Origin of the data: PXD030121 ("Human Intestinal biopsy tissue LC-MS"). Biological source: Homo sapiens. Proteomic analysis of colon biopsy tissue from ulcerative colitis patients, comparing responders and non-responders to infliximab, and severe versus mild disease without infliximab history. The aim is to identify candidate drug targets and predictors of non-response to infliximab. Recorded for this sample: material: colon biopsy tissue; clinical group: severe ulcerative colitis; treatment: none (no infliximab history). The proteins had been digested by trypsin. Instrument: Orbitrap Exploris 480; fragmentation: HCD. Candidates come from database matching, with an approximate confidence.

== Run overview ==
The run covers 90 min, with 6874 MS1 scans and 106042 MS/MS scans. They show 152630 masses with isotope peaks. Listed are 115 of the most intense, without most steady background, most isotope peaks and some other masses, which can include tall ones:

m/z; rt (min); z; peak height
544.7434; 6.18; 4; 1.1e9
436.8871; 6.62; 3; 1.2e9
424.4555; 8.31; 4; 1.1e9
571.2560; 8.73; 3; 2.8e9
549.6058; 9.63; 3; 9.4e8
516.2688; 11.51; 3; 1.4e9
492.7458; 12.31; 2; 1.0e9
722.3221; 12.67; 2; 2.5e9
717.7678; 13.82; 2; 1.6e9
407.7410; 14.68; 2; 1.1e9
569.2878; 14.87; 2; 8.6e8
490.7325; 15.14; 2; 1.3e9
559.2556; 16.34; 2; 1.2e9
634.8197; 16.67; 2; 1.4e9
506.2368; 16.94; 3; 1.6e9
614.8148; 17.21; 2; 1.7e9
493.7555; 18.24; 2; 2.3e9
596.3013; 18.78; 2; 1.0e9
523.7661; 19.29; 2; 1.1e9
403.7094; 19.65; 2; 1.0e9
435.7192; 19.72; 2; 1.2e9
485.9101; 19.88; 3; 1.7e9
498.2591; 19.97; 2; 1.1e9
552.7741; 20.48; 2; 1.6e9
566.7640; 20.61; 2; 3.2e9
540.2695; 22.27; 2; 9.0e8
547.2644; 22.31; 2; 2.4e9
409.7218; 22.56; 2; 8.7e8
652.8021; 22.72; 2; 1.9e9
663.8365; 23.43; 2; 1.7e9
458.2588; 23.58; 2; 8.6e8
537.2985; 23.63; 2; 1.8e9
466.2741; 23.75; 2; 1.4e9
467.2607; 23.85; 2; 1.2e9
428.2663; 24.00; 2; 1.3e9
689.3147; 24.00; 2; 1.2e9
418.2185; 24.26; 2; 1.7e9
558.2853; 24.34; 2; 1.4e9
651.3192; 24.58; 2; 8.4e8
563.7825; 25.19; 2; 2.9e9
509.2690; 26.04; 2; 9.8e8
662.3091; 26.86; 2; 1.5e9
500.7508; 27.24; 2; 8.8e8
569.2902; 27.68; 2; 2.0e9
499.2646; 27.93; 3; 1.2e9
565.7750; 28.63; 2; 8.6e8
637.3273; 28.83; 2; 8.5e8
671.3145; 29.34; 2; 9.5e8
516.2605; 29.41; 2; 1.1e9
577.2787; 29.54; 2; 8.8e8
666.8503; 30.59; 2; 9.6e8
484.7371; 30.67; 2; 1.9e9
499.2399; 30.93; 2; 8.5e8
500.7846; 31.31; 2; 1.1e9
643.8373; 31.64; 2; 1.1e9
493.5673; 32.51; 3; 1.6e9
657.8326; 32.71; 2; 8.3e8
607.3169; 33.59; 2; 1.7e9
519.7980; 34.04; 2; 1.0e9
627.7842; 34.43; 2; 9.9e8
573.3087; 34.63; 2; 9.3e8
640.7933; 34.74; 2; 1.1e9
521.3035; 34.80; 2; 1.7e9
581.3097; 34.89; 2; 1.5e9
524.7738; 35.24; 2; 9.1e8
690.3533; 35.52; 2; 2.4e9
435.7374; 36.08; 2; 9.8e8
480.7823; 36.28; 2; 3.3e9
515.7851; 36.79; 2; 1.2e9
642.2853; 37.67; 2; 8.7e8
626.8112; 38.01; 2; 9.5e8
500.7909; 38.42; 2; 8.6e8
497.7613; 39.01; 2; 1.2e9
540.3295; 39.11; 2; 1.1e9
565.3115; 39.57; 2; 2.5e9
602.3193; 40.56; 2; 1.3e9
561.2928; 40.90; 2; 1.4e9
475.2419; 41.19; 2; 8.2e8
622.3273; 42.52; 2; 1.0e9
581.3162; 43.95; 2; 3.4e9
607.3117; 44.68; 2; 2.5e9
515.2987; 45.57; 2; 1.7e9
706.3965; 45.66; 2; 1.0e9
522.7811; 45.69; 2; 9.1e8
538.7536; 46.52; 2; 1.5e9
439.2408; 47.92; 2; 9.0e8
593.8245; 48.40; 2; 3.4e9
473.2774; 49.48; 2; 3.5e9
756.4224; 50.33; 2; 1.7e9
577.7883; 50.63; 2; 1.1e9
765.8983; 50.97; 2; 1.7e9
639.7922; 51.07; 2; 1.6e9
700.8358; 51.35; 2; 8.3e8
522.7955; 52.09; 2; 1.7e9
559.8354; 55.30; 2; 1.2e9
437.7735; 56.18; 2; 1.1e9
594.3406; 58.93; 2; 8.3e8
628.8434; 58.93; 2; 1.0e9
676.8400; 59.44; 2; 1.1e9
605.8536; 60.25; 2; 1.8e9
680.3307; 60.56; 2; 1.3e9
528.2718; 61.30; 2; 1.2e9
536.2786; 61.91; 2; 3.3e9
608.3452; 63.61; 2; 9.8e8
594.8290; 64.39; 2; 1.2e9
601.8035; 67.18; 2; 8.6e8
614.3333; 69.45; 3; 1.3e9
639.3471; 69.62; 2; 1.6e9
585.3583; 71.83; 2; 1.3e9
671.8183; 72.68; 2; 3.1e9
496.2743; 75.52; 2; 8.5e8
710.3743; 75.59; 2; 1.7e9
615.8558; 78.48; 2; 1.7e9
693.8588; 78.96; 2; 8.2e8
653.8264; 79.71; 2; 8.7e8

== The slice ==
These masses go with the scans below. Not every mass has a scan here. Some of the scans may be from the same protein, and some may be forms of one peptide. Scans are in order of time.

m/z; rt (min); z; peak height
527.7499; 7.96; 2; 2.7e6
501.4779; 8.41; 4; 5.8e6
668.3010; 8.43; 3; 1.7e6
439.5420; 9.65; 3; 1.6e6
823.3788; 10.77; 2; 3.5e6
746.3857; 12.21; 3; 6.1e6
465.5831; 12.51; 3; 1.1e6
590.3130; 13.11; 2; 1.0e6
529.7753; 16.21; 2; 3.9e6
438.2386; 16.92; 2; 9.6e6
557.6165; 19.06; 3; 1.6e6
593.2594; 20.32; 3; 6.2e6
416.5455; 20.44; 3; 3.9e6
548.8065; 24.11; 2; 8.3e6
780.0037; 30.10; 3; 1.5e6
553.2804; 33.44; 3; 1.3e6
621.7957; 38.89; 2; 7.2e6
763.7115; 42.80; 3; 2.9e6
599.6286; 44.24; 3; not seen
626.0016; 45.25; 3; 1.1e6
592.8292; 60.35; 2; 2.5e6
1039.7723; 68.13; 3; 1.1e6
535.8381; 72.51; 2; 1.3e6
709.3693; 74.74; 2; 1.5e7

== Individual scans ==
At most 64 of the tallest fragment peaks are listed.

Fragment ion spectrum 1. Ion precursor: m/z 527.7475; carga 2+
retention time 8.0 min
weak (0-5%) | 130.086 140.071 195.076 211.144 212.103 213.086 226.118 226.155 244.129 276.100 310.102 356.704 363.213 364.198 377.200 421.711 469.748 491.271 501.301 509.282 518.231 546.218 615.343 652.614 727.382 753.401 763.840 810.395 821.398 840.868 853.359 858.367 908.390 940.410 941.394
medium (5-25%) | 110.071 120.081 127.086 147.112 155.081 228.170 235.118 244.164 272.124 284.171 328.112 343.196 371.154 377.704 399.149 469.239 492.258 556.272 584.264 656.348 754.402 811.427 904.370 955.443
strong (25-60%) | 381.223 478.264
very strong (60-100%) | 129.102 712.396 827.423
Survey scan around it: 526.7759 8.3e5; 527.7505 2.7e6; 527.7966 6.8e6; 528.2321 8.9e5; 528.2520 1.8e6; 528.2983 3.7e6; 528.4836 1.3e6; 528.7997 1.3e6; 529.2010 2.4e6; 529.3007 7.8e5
Marked peaks:
y1 147.112
y2 284.171
y3 381.223
y4 509.282
y5 656.348
y6 727.382
y6²⁺ 364.198
y7²⁺ 421.711
b2 213.086
b3 328.112
b4 399.149
b5 546.218
b8 908.390
y1-H2O 129.102
y1-NH3 130.086
y3-H2O 363.213
y4-H2O 491.271
y4-NH3 492.258
b2-H2O 195.076
b3-H2O 310.102
a4 371.154
imm H 110.071
imm F 120.081
Suggested sequence: [-18.0106]-ETDAFQPHK (moderate, 75%) / other (very weak, 25%)
Source protein: Nidogen-1 (NID1, P14543), if the peptide is right

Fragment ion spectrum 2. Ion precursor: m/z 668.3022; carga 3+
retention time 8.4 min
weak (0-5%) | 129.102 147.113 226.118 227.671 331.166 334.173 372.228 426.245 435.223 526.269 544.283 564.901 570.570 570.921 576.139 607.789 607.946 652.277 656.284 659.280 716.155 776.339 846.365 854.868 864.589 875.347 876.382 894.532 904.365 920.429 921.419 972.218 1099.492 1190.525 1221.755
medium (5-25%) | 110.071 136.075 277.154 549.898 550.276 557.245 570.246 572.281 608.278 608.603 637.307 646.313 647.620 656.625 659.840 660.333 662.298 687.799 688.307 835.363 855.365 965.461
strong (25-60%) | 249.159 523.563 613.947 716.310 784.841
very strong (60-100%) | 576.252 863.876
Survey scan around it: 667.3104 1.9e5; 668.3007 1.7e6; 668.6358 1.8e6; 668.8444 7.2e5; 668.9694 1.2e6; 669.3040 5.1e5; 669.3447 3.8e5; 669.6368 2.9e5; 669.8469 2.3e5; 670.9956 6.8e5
Marked peaks:
y4 426.245
y10²⁺ 550.276
y11²⁺ 607.789
y12²⁺ 687.799
y13²⁺ 716.310
y14²⁺ 784.841
y15²⁺ 835.363
y15³⁺ 557.245
y16²⁺ 863.876
y16³⁺ 576.252
y17²⁺ 920.429
y17³⁺ 613.947
b2 277.154
b3 334.173
b4 435.223
b5 572.281
b8 904.365
y14-NH3²⁺ 776.339
y16-H2O²⁺ 854.868
y16-NH3²⁺ 855.365
a2 249.159
a5 544.283
prec-H2O³⁺ 662.298
imm H 110.071
imm Y 136.075
Suggested sequence: YIGTHGC[+57.0215]DTNAAC[+57.0215]RPGPR (very strong, 99%)
Source protein: Nidogen-1 (NID1, P14543)

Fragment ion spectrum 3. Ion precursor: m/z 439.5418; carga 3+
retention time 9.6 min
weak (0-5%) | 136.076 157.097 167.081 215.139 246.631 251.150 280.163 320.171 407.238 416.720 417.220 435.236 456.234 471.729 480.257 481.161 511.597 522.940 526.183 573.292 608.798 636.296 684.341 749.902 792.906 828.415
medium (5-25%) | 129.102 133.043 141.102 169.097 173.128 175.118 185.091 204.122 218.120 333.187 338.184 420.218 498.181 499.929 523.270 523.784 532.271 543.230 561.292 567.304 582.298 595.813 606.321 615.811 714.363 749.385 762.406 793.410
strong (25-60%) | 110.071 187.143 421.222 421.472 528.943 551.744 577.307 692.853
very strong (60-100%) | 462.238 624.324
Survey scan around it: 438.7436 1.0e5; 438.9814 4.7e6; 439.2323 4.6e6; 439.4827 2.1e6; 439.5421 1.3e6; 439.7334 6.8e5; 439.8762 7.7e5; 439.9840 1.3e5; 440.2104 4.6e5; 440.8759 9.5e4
Marked peaks:
y1 175.118
y4 480.257
y5 577.307
y6 714.363
y7 828.415
y8²⁺ 471.729
y9²⁺ 551.744
b2 215.139
y9-NH3²⁺ 543.230
a2 187.143
int. C[+57.0215]NNH 526.183
imm H 110.071
imm C(cam) 133.043
Suggested sequence: TIC[+57.0215]NNHPGTFR (very strong, 99%)
Source protein: Nidogen-1 (NID1, P14543)

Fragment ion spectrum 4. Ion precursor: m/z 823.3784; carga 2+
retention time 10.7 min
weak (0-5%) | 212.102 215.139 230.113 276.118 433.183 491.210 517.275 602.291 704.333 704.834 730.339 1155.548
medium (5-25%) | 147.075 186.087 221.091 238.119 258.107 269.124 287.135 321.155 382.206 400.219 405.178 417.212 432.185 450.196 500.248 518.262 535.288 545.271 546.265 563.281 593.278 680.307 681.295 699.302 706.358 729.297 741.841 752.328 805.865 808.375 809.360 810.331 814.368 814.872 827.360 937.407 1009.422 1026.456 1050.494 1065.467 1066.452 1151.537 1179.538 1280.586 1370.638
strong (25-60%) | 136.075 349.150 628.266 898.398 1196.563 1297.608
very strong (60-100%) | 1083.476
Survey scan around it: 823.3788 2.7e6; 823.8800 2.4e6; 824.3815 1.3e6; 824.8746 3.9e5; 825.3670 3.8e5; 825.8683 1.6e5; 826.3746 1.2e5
Marked peaks:
y1 147.075
y2 276.118
y4 491.210
y5 628.266
y6 699.302
y7 827.360
y8 898.398
y9 1026.456
y10 1083.476
y11 1196.563
y12 1297.608
y14²⁺ 741.841
b2 221.091
b3 349.150
b4 450.196
b5 563.281
b11 1155.548
b13 1370.638
y2-H2O 258.107
y6-H2O 681.295
y7-NH3 810.331
y7-H2O²⁺ 405.178
y9-NH3 1009.422
y10-H2O 1065.467
y10-NH3 1066.452
y11-NH3 1179.538
y12-NH3 1280.586
y13-H2O²⁺ 704.333
b4-H2O 432.185
b5-H2O 545.271
b6-H2O 602.291
a3 321.155
a5 535.288
prec-H2O²⁺ 814.368
prec-NH3²⁺ 814.872
int. GQ 186.087
int. QT-H2O 212.102
int. TL 215.139
int. QT 230.113
int. GQT-H2O 269.124
int. GQT 287.135
int. GQTL 400.219
imm Y 136.075
y13-H2O²⁺ 13C 704.834
Suggested sequence: YGQTLGQAQAHSQEQ (very strong, 99%)
Source protein: Far upstream element-binding protein 3 (FUBP3, Q96I24)

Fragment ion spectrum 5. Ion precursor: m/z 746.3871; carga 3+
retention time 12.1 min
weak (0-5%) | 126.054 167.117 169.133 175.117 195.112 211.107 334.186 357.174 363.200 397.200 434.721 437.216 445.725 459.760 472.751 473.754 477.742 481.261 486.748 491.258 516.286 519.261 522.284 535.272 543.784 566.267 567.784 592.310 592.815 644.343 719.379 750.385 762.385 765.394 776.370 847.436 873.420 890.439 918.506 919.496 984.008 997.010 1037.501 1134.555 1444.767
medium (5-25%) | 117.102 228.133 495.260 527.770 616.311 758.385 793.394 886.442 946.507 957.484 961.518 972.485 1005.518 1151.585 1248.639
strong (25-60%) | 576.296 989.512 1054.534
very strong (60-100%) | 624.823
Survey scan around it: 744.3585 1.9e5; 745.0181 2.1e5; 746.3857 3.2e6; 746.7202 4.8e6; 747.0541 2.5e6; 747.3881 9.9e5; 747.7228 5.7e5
Marked peaks:
y1 175.117
y4 516.286
y5 644.343
y6 758.385
y7 886.442
y8 957.484
y9 1054.534
y9²⁺ 527.770
y10 1151.585
y10²⁺ 576.296
y11 1248.639
y11²⁺ 624.823
y13 1444.767
y17²⁺ 1005.518
b2 228.133
b3 357.174
b6 793.394
b6²⁺ 397.200
b7 890.439
b7²⁺ 445.725
b8 989.512
b8²⁺ 495.260
b9²⁺ 543.784
b10²⁺ 592.310
y9-NH3 1037.501
y9-NH3²⁺ 519.261
y10-NH3 1134.555
y10-NH3²⁺ 567.784
y11-NH3²⁺ 616.311
y17-NH3²⁺ 997.010
b2-NH3 211.107
b6-NH3 776.370
b7-NH3 873.420
b7-NH3²⁺ 437.216
b8-NH3 972.485
b8-NH3²⁺ 486.748
b9-NH3²⁺ 535.272
a6 765.394
a8 961.518
int. PP-CO 167.117
int. PP 195.112
int. HPV 334.186
int. PPPA 363.200
int. PPPAQ 491.258
int. EK[+43.0058]QH 566.267
b10²⁺ 13C 592.815
Suggested sequence: VQEK[+43.0058]QHPVPPPAQNQNQVR (strong, 85%) / other (very weak, 15%)
Source protein: Zyxin (ZYX, Q15942)

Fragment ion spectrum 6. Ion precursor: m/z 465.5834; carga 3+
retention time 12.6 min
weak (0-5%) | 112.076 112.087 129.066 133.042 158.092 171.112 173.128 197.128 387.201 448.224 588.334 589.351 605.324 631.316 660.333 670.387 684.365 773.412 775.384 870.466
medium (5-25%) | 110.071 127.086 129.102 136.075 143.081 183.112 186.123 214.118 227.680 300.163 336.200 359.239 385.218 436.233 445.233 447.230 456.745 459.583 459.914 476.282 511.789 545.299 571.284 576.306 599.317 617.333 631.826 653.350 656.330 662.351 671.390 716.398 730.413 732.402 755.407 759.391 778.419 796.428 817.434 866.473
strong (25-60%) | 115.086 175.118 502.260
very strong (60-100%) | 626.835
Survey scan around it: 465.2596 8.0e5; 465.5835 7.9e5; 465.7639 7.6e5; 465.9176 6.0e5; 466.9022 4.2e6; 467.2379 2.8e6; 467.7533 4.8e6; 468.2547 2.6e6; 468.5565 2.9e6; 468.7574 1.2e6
Marked peaks:
y1 175.118
y4 502.260
y5 599.317
y5²⁺ 300.163
y6 656.330
y8 866.473
y9²⁺ 511.789
y10²⁺ 576.306
y11²⁺ 626.835
y12²⁺ 662.351
b2 143.081
b8 796.428
y1-NH3 158.092
y3-H2O 387.201
y12-H2O²⁺ 653.350
b8-H2O 778.419
a2 115.086
prec-H2O³⁺ 459.583
int. LG 171.112
imm R-NH3 112.087
prec-H2O³⁺ 13C 459.914
Suggested sequence: AATERPLGPPTER (very strong, 99%)
Source protein: Nidogen-1 (NID1, P14543)

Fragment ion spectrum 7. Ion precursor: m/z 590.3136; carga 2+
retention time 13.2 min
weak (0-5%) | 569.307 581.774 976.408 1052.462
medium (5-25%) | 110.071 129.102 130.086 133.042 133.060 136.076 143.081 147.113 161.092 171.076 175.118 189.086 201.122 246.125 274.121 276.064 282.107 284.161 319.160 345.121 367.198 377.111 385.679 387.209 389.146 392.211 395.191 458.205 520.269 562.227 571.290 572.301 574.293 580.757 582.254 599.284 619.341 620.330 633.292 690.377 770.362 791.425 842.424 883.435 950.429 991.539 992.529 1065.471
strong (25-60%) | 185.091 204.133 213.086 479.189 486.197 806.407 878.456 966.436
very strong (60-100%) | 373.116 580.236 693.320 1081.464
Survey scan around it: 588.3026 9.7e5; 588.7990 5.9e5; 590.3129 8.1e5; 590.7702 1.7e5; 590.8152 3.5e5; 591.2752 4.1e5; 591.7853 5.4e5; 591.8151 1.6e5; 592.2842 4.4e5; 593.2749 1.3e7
Marked peaks:
y1 147.113
y2 204.133
y4 392.211
y5 520.269
y6 619.341
y7 690.377
y8 791.425
y9 878.456
y10 991.539
b2 189.086
y1-H2O 129.102
y1-NH3 130.086
y8-H2O²⁺ 387.209
b2-H2O 171.076
b3-H2O 284.161
a2 161.092
Suggested sequence: STISTAVQSTGK (very strong, 99%)
Source protein: Protein FAM114A2 (FAM114A2, Q9NRY5)

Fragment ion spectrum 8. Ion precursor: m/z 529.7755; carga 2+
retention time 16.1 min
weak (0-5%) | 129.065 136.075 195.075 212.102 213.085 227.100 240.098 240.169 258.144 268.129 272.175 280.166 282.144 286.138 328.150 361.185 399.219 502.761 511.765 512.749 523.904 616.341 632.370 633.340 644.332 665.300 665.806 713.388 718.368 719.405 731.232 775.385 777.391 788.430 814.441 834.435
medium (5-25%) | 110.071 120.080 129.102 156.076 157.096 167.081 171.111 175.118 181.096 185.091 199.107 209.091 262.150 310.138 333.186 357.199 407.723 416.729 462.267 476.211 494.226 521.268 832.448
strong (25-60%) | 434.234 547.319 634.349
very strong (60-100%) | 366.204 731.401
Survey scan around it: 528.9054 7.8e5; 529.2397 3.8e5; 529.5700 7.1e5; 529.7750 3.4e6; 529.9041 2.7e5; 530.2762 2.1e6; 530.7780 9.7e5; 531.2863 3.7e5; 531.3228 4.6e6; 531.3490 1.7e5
Marked peaks:
y1 175.118
y2 262.150
y3 333.186
y4 434.234
y5 547.319
y6 634.349
y7 731.401
y7²⁺ 366.204
y8 832.448
y8²⁺ 416.729
b2 227.100
b3 328.150
y6-H2O 616.341
y7-H2O 713.388
y7-H2O²⁺ 357.199
y8-H2O 814.441
y8-H2O²⁺ 407.723
b2-H2O 209.091
b3-H2O 310.138
b5-H2O 494.226
a2 199.107
int. PS-CO 157.096
int. PS-H2O 167.081
int. PS 185.091
int. TPS-H2O 268.129
int. TPS 286.138
int. TPSL 399.219
Suggested sequence: EPTPSLTASR (very strong, 99%)
Source protein: Uncharacterized protein MISP3 (MISP3, Q96FF7)

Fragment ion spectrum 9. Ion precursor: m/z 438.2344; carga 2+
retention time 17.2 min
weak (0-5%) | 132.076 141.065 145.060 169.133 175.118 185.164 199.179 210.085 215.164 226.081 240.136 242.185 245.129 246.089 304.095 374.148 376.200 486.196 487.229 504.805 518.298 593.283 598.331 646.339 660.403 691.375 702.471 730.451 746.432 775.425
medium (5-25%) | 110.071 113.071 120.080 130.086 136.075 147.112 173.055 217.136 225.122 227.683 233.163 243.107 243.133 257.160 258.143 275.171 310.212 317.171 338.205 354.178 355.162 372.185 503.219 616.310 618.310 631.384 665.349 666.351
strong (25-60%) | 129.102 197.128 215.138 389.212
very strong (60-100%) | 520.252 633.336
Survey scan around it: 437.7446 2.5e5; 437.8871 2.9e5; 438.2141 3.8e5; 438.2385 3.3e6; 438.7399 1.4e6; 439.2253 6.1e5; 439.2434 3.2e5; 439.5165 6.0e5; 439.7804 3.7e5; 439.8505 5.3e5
Marked peaks:
y1 147.112
y2 275.171
y3 389.212
y4 520.252
y5 633.336
y5²⁺ 317.171
b2 243.133
y1-H2O 129.102
y1-NH3 130.086
y2-H2O 257.160
y2-NH3 258.143
y3-NH3 372.185
y4-NH3 503.219
y5-NH3 616.310
b2-H2O 225.122
b3-H2O 338.205
a2 215.138
int. LM-CO 217.136
int. NQ 243.107
int. LM 245.129
int. MN 246.089
int. MNQ 374.148
int. LMNQ 487.229
Suggested sequence: ELLMNQK (very strong, 99%)
Source protein: Protein FAM107B (FAM107B, Q9H098)

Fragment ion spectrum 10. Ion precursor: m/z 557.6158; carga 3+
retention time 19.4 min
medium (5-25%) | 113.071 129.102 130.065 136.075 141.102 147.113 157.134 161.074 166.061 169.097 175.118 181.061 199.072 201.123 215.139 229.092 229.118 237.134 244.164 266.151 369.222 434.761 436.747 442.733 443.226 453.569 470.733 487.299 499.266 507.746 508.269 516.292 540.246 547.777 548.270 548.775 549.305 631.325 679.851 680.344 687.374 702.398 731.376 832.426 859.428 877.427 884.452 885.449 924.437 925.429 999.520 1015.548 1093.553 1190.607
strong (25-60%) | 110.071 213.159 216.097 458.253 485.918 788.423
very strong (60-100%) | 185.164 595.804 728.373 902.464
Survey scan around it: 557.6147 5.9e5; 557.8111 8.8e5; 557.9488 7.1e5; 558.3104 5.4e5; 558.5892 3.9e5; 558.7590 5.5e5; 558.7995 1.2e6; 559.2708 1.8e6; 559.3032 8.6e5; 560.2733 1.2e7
Marked peaks:
y1 175.118
y3 369.222
y4 516.292
y6 731.376
y7 859.428
y9 1093.553
y10 1190.607
y10²⁺ 595.804
y11²⁺ 631.325
y12²⁺ 679.851
y12³⁺ 453.569
y13²⁺ 728.373
y13³⁺ 485.918
b2 216.097
b9²⁺ 470.733
y4-NH3 499.266
b2-NH3 199.072
int. PPA 266.151
int. TFPP 443.226
imm H 110.071
Suggested sequence: SQPPAPPHQNTFPPR (very strong, 99%)
Source protein: Far upstream element-binding protein 3 (FUBP3, Q96I24)

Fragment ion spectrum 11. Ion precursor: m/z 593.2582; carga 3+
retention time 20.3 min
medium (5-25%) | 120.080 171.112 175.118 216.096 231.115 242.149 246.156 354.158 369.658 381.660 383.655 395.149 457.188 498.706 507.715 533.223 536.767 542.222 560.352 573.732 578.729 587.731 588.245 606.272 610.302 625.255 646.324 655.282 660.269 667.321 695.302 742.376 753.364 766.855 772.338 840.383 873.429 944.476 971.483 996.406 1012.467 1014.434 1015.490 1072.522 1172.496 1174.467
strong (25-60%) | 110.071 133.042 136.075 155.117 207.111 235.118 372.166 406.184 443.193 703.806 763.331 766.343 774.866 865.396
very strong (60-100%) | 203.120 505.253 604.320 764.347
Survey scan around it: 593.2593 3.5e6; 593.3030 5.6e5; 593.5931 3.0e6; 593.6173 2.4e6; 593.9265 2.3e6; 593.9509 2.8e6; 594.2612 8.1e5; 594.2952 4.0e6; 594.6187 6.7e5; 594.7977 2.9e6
Marked peaks:
y1 175.118
y2 246.156
y3 406.184
y4 505.253
y5 604.320
y6 764.347
y7 865.396
y8 1012.467
y9 1172.496
y10²⁺ 655.282
y11²⁺ 703.806
y12²⁺ 772.338
b3 372.166
b5 606.272
b6²⁺ 383.655
b7²⁺ 457.188
b8 1014.434
b8²⁺ 507.715
b9 1174.467
b9²⁺ 587.731
y11-NH3²⁺ 695.302
y12-H2O²⁺ 763.331
b3-H2O 354.158
b8-H2O 996.406
b8-H2O²⁺ 498.706
b9-H2O²⁺ 578.729
a2 207.111
int. HP 235.118
int. PHC[+57.0215] 395.149
imm H 110.071
imm F 120.080
imm C(cam) 133.042
imm Y 136.075
Suggested sequence: AYHPHC[+57.0215]FTC[+57.0215]VVC[+57.0215]AR (very strong, 99%)
Source protein: Zyxin (ZYX, Q15942)

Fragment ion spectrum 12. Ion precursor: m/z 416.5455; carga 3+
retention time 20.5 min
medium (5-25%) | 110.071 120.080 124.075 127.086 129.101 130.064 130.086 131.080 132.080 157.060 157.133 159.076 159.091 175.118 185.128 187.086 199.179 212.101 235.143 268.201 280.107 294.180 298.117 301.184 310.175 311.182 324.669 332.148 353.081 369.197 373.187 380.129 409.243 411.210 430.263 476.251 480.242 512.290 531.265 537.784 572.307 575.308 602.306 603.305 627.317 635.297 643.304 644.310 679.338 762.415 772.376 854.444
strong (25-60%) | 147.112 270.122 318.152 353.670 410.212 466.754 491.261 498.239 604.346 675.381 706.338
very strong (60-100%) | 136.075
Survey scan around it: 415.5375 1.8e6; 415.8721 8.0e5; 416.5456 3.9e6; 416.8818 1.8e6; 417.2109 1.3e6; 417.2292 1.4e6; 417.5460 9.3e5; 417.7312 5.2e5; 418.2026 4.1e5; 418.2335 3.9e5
Marked peaks:
y1 175.118
y3 369.197
y4 498.239
y5 635.297
y5²⁺ 318.152
y6 706.338
y6²⁺ 353.670
y7²⁺ 410.212
y8²⁺ 466.754
b2-H2O 298.117
imm H 110.071
imm W 159.091
Suggested sequence: EWLLAHEGHR (very strong, 99%)
Source protein: Methylated-DNA--protein-cysteine methyltransferase (MGMT, P16455)
Probable second peptide in the scan: ASALAC[+57.0215]LK, 2+, precursor 417.23. Ions: y1 147.112, b2 159.076, y4 491.261, y5 604.346, y6 675.381, y7 762.415

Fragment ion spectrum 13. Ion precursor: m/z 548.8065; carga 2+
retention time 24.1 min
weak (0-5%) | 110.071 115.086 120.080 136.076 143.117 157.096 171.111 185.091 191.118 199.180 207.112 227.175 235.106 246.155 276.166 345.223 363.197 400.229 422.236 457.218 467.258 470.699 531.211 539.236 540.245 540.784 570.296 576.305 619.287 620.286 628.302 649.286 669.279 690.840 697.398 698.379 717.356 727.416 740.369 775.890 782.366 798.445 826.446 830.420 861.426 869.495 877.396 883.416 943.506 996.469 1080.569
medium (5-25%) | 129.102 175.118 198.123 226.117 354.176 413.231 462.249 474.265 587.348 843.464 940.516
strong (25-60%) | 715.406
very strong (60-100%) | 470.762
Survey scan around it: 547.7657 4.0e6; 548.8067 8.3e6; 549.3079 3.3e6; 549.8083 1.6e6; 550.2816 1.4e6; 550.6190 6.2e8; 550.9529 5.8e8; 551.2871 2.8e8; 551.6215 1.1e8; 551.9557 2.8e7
Marked peaks:
y1 175.118
y2 246.155
y3 345.223
y4 474.265
y5 587.348
y6 715.406
y7 843.464
y7²⁺ 422.236
y8 940.516
y8²⁺ 470.762
b2 157.096
y6-H2O 697.398
y6-NH3 698.379
y7-NH3 826.446
y7-H2O²⁺ 413.231
y8-NH3²⁺ 462.249
a2 129.102
int. VA-CO 143.117
int. VA 171.111
int. PQ-CO 198.123
int. PQ 226.117
int. PQQ 354.176
int. PQQI 467.258
Suggested sequence: GVPQQIEVAR (very strong, 99%)
Source protein: Far upstream element-binding protein 3 (FUBP3, Q96I24)

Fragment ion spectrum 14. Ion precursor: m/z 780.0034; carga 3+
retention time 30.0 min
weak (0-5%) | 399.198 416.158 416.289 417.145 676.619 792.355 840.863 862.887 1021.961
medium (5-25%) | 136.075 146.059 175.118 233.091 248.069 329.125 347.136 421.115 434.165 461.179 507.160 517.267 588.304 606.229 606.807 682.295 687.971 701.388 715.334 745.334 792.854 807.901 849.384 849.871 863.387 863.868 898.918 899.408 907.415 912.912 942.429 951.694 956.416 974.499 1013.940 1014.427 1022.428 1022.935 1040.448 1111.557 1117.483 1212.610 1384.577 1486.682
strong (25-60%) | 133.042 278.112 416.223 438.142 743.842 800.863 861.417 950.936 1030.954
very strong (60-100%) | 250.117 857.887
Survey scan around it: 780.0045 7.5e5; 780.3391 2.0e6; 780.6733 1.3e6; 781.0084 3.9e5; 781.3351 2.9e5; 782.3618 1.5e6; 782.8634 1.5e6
Marked peaks:
y1 175.118
y4 416.223
y5 517.267
y6 588.304
y7 701.388
y8 861.417
y9 974.499
y10 1111.557
y11 1212.610
y11²⁺ 606.807
y13²⁺ 715.334
y14 1486.682
y14²⁺ 743.842
y15²⁺ 800.863
y16²⁺ 857.887
y17²⁺ 907.415
y18²⁺ 950.936
y19²⁺ 1030.954
b2 278.112
b3 438.142
y4-NH3 399.198
y15-NH3²⁺ 792.355
y16-NH3²⁺ 849.384
y17-NH3²⁺ 898.918
y18-NH3²⁺ 942.429
y19-NH3²⁺ 1022.428
b3-NH3 421.115
b4-H2O 507.160
b5-H2O 606.229
a2 250.117
int. C[+57.0215]S 248.069
int. C[+57.0215]SV-H2O 329.125
int. C[+57.0215]SV 347.136
int. C[+57.0215]SVN 461.179
imm C(cam) 133.042
imm Y 136.075
y19-NH3²⁺ 13C 1022.935
Suggested sequence: NYC[+57.0215]SVNNGGC[+57.0215]THLC[+57.0215]LATPGSR (very strong, 99%)
Source protein: Nidogen-1 (NID1, P14543)

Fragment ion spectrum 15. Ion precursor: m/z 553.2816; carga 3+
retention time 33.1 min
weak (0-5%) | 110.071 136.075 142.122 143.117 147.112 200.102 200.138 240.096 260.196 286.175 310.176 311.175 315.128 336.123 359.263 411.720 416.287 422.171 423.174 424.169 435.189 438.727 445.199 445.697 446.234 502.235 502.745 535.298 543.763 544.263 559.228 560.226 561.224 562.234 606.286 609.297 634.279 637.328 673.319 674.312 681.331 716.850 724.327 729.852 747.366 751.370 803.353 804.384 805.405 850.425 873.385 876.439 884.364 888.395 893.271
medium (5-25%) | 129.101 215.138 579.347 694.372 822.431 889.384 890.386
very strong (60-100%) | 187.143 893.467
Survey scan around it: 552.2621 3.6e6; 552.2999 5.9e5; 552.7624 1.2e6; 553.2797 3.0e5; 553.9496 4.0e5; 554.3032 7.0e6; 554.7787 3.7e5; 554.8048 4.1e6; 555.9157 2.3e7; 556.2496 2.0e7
Marked peaks:
y4 446.234
y5 609.297
y6 724.327
y7 884.364
y12²⁺ 681.331
y13²⁺ 729.852
b2 200.138
imm Y 136.075
Suggested sequence: AKPPPLGLC[+57.0215]DYPSSR (moderate, 75%) / other (very weak, 25%)
Source protein: Tubulin--tyrosine ligase-like protein 12 (TTLL12, Q14166), if the peptide is right

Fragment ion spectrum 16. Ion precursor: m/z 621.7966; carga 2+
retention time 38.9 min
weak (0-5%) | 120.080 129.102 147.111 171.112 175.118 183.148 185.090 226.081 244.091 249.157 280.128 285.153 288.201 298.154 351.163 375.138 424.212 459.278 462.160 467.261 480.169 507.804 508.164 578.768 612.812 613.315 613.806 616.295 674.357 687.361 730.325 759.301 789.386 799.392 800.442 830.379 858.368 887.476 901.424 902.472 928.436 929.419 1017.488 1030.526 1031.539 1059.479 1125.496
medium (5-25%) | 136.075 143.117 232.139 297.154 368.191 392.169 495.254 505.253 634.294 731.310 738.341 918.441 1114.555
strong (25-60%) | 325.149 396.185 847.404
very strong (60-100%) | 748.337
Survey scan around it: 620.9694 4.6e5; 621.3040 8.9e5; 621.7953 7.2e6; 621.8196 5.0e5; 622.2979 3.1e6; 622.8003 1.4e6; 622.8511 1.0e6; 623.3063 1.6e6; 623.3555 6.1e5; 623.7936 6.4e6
Marked peaks:
y1 175.118
y2 232.139
y3 392.169
y4 505.253
y5 634.294
y6 748.337
y7 847.404
y8 918.441
b2 226.081
b3 325.149
b4 396.185
b5 495.254
b7 738.341
y3-NH3 375.138
y6-H2O 730.325
y6-NH3 731.310
y7-NH3 830.379
a3 297.154
a4 368.191
a5 467.261
int. VA-CO 143.117
int. VA 171.112
int. NE 244.091
int. NVA 285.153
Suggested sequence: [-17.0265]-QNVAVNELC[+57.0215]GR (very strong, 99%)
Source protein: Zyxin (ZYX, Q15942)

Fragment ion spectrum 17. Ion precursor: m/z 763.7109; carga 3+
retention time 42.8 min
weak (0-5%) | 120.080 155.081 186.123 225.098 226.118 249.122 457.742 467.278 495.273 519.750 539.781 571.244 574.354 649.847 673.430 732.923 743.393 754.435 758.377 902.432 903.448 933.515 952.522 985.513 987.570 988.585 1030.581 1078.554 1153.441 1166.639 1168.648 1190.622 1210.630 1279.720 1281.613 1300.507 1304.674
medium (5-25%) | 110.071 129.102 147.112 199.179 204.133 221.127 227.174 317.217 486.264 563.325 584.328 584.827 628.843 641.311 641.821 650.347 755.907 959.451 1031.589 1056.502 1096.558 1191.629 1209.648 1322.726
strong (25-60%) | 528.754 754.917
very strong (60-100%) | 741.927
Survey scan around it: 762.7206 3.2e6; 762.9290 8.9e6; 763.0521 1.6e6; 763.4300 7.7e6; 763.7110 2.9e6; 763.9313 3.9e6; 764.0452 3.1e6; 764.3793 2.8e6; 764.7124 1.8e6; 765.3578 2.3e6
Marked peaks:
y1 147.112
y4 486.264
y7 758.377
y9 902.432
y10 959.451
y11 1056.502
y11²⁺ 528.754
y14 1281.613
y14²⁺ 641.311
b2 249.122
y1-H2O 129.102
y11-H2O²⁺ 519.750
a2 221.127
int. PGA 226.118
imm F 120.080
Suggested sequence: FTPVASK[+43.0058]FSPGAPGGSGSQPNQK (very weak, 35%) / other (moderate, 65%)
Source protein: Zyxin (ZYX, Q15942), if the peptide is right

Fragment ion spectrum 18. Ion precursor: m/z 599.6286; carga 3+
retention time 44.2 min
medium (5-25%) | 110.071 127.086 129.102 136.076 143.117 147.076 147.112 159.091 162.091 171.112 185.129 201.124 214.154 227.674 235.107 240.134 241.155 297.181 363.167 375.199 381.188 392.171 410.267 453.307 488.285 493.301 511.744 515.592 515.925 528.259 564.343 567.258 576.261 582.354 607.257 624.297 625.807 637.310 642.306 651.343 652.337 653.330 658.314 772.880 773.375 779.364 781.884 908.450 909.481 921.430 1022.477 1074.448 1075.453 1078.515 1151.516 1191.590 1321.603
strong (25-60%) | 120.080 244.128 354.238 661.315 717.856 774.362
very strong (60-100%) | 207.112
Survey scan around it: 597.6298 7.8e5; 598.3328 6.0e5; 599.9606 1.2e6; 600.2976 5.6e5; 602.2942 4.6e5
Marked peaks:
y1 147.076
y2 244.128
y3 381.188
y5 637.310
y6 774.362
y7 921.430
y8 1022.477
y8²⁺ 511.744
y9 1151.516
y9²⁺ 576.261
y10²⁺ 625.807
y11 1321.603
y11²⁺ 661.315
y12²⁺ 717.856
y13²⁺ 781.884
b2 235.107
b3 363.167
y9-H2O²⁺ 567.258
y13-H2O²⁺ 772.880
y13-NH3²⁺ 773.375
a2 207.112
int. AV-CO 143.117
int. AV 171.112
int. LA 185.129
imm H 110.071
imm F 120.080
Suggested sequence: SFQLAVETFHQQHPQ (very strong, 99%)
Source protein: Nidogen-1 (NID1, P14543)

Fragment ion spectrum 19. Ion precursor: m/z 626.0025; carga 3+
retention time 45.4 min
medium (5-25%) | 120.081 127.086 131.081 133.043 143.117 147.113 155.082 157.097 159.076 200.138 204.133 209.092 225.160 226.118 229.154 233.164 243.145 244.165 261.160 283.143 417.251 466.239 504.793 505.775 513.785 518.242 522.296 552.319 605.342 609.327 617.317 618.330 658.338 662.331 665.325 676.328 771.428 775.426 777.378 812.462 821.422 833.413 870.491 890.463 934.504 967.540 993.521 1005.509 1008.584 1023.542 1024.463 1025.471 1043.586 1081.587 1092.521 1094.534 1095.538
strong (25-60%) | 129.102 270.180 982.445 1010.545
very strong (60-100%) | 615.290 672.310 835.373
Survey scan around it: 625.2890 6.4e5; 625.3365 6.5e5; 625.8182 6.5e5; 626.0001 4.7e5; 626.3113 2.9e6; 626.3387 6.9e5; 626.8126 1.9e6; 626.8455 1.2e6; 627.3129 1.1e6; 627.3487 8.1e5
Marked peaks:
y1 147.113
y2 244.165
y7 775.426
y9 1043.586
y9²⁺ 522.296
b2 155.082
b8 665.325
b10 833.413
y1-H2O 129.102
y9-NH3²⁺ 513.785
a2 127.086
imm F 120.081
Suggested sequence: GPPASSPAPAPK[+43.0058]FSPVTPK (weak, 40%) / other (weak, 60%)
Source protein: Zyxin (ZYX, Q15942), if the peptide is right

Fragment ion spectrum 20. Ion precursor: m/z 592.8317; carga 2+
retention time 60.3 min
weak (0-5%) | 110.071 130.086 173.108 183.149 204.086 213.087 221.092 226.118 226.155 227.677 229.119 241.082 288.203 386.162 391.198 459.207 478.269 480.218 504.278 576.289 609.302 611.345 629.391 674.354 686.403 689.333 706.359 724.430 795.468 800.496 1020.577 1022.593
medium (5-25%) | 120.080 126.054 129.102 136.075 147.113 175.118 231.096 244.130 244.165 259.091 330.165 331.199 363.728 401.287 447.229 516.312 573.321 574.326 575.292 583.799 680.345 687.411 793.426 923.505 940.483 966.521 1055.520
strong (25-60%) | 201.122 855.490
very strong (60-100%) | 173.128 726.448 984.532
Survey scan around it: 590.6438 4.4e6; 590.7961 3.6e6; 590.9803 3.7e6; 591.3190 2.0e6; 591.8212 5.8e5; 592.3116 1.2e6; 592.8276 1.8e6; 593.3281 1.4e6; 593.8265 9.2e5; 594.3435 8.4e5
Marked peaks:
y1 175.118
y2 288.203
y3 401.287
y4 516.312
y5 629.391
y6 726.448
y6²⁺ 363.728
y7 855.490
y8 984.532
b2 201.122
b3 330.165
b4 459.207
y8-H2O 966.521
a2 173.128
int. VE 229.119
int. EE-CO 231.096
int. EE-H2O 241.082
int. EE 259.091
Suggested sequence: TVEEPLDLIR (strong, 90%)
Source protein: U6 snRNA-associated Sm-like protein LSm3 (LSM3, P62310)

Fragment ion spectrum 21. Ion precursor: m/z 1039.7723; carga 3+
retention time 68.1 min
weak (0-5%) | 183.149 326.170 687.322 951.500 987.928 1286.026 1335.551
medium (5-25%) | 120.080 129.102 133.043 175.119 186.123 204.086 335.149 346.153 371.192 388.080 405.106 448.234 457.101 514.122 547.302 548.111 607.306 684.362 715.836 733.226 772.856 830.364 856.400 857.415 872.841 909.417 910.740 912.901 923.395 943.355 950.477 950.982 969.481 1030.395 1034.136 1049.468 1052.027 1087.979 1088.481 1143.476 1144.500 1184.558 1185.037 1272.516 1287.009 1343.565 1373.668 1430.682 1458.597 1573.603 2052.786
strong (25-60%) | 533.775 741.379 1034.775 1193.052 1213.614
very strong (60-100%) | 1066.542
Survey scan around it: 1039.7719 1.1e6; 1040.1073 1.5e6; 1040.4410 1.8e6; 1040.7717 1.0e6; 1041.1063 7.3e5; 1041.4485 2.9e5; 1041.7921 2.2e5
Marked peaks:
y1 175.119
y2 335.149
y3 448.234
y4 547.302
y5 684.362
y6 741.379
y6²⁺ 371.192
y7 856.400
y8 969.481
y9 1066.542
y9²⁺ 533.775
y10 1213.614
y10²⁺ 607.306
y11 1373.668
y11²⁺ 687.322
y12 1430.682
y12²⁺ 715.836
y13²⁺ 772.856
y14²⁺ 830.364
y16²⁺ 923.395
y17²⁺ 987.928
y19²⁺ 1087.979
y21²⁺ 1193.052
b3 388.080
b4 548.111
b6 733.226
b8 943.355
b9 1030.395
b10 1143.476
b11 1272.516
b12 1343.565
b13 1458.597
b14 1573.603
b16²⁺ 872.841
b23²⁺ 1286.026
b24²⁺ 1335.551
y21-NH3²⁺ 1184.558
int. GK 186.123
int. PLD 326.170
int. C[+57.0215]GK 346.153
int. EDC[+57.0215] 405.106
imm F 120.080
imm C(cam) 133.043
y19²⁺ 13C 1088.481
Suggested sequence: C[+39.9949]EDC[+57.0215]GKPLSIEADDNGC[+57.0215]FPLDGHVLC[+57.0215]R (moderate, 70%) / other (very weak, 30%)
Source protein: Zyxin (ZYX, Q15942), if the peptide is right

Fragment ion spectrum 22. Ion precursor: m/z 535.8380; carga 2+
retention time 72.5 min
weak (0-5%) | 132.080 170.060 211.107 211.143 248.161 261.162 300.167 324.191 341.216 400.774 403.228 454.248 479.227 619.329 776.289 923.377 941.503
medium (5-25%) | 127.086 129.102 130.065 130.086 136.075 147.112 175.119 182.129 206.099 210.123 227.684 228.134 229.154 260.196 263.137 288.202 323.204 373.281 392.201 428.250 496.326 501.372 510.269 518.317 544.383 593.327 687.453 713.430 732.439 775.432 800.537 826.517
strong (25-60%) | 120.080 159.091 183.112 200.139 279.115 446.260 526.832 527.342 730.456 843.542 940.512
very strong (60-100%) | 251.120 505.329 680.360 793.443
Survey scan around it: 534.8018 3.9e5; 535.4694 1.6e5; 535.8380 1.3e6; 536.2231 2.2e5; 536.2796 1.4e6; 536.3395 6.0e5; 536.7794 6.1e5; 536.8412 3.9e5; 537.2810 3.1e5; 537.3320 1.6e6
Marked peaks:
y1 147.112
y2 260.196
y3 373.281
y4 544.383
y5 730.456
y6 843.542
b2 228.134
b3 341.216
y1-H2O 129.102
y1-NH3 130.086
y5-NH3 713.430
y6-NH3 826.517
b2-H2O 210.123
b2-NH3 211.107
b3-H2O 323.204
b3-NH3 324.191
b4-NH3 510.269
a2 200.139
prec-H2O²⁺ 526.832
imm W 159.091
Suggested sequence: QVLWK[+43.0058]LLK (strong, 90%)
Source protein: Methylated-DNA--protein-cysteine methyltransferase (MGMT, P16455)

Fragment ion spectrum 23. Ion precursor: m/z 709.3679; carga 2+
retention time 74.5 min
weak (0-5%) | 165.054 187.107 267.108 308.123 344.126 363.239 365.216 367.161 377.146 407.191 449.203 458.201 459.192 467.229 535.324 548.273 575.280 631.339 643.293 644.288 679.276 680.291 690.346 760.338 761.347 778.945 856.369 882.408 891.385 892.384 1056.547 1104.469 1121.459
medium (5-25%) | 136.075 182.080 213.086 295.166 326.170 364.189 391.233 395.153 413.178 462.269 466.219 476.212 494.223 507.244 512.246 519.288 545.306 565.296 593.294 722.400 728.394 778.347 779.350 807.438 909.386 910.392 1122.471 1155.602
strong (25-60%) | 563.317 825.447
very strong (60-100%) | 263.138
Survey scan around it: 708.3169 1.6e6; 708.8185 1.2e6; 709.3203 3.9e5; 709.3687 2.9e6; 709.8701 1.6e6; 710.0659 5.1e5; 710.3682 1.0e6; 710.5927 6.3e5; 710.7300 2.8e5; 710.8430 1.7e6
Marked peaks:
y2 263.138
y3 364.189
y6 631.339
y7 728.394
y8 825.447
b2 187.107
b5 494.223
b6 593.294
b7 690.346
b12 1155.602
y8-H2O 807.438
b5-H2O 476.212
b6-H2O 575.280
a6 565.296
int. SGY 308.123
int. PPVA 365.216
int. VPPP 391.233
int. SSGY 395.153
int. SGYV 407.191
int. PPPVA 462.269
int. PPPVAT 563.317
imm Y 136.075
Suggested sequence: VSSGYVPPPVATPF (very strong, 99%)
Source protein: Zyxin (ZYX, Q15942)

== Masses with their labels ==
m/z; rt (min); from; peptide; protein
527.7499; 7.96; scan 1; [-18.0106]-ETDAFQPHK (uncertain); NID1, if the peptide is right
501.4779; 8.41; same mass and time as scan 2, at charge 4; YIGTHGC[+57.0215]DTNAAC[+57.0215]RPGPR; NID1
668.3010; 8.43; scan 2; YIGTHGC[+57.0215]DTNAAC[+57.0215]RPGPR; NID1
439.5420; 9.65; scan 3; TIC[+57.0215]NNHPGTFR; NID1
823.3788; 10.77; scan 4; YGQTLGQAQAHSQEQ; FUBP3
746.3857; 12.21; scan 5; VQEK[+43.0058]QHPVPPPAQNQNQVR; ZYX
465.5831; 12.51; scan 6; AATERPLGPPTER; NID1
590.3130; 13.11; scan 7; STISTAVQSTGK; FAM114A2
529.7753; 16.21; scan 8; EPTPSLTASR; MISP3
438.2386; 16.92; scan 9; ELLMNQK; FAM107B
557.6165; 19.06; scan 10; SQPPAPPHQNTFPPR; FUBP3
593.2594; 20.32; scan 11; AYHPHC[+57.0215]FTC[+57.0215]VVC[+57.0215]AR; ZYX
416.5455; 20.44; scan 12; EWLLAHEGHR; MGMT
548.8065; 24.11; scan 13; GVPQQIEVAR; FUBP3
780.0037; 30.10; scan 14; NYC[+57.0215]SVNNGGC[+57.0215]THLC[+57.0215]LATPGSR; NID1
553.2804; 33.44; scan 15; AKPPPLGLC[+57.0215]DYPSSR (uncertain); TTLL12, if the peptide is right
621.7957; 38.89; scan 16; [-17.0265]-QNVAVNELC[+57.0215]GR; ZYX
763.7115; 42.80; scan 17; FTPVASK[+43.0058]FSPGAPGGSGSQPNQK (only a guess); ZYX, if the peptide is right
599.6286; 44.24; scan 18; SFQLAVETFHQQHPQ; NID1
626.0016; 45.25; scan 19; GPPASSPAPAPK[+43.0058]FSPVTPK (only a guess); ZYX, if the peptide is right
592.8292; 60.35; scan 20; TVEEPLDLIR; LSM3
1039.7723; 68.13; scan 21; C[+39.9949]EDC[+57.0215]GKPLSIEADDNGC[+57.0215]FPLDGHVLC[+57.0215]R (uncertain); ZYX, if the peptide is right
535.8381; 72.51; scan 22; QVLWK[+43.0058]LLK; MGMT
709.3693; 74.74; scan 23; VSSGYVPPPVATPF; ZYX

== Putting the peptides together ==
- Scans 2, 3, 6, 14 and 18: 5 peptides of Nidogen-1 (NID1, P14543). These scans cover residues 337-349, 352-366, 673-690, 725-735 and 1210-1230 of its 1247 residues. Scan 1 may belong here too.
- Scans 4, 10 and 13: 3 peptides of Far upstream element-binding protein 3 (FUBP3, Q96I24). These scans cover residues 409-418, 442-456 and 558-572 of its 572 residues.
- Scans 5, 11, 16 and 23: 4 peptides of Zyxin (ZYX, Q15942). These scans cover residues 168-181, 325-343, 376-386 and 462-475 of its 572 residues. Scans 17, 19 and 21 may belong here too.
- Scans 12 and 22: 2 peptides of Methylated-DNA--protein-cysteine methyltransferase (MGMT, P16455). These scans cover residues 97-104 and 166-175 of its 207 residues.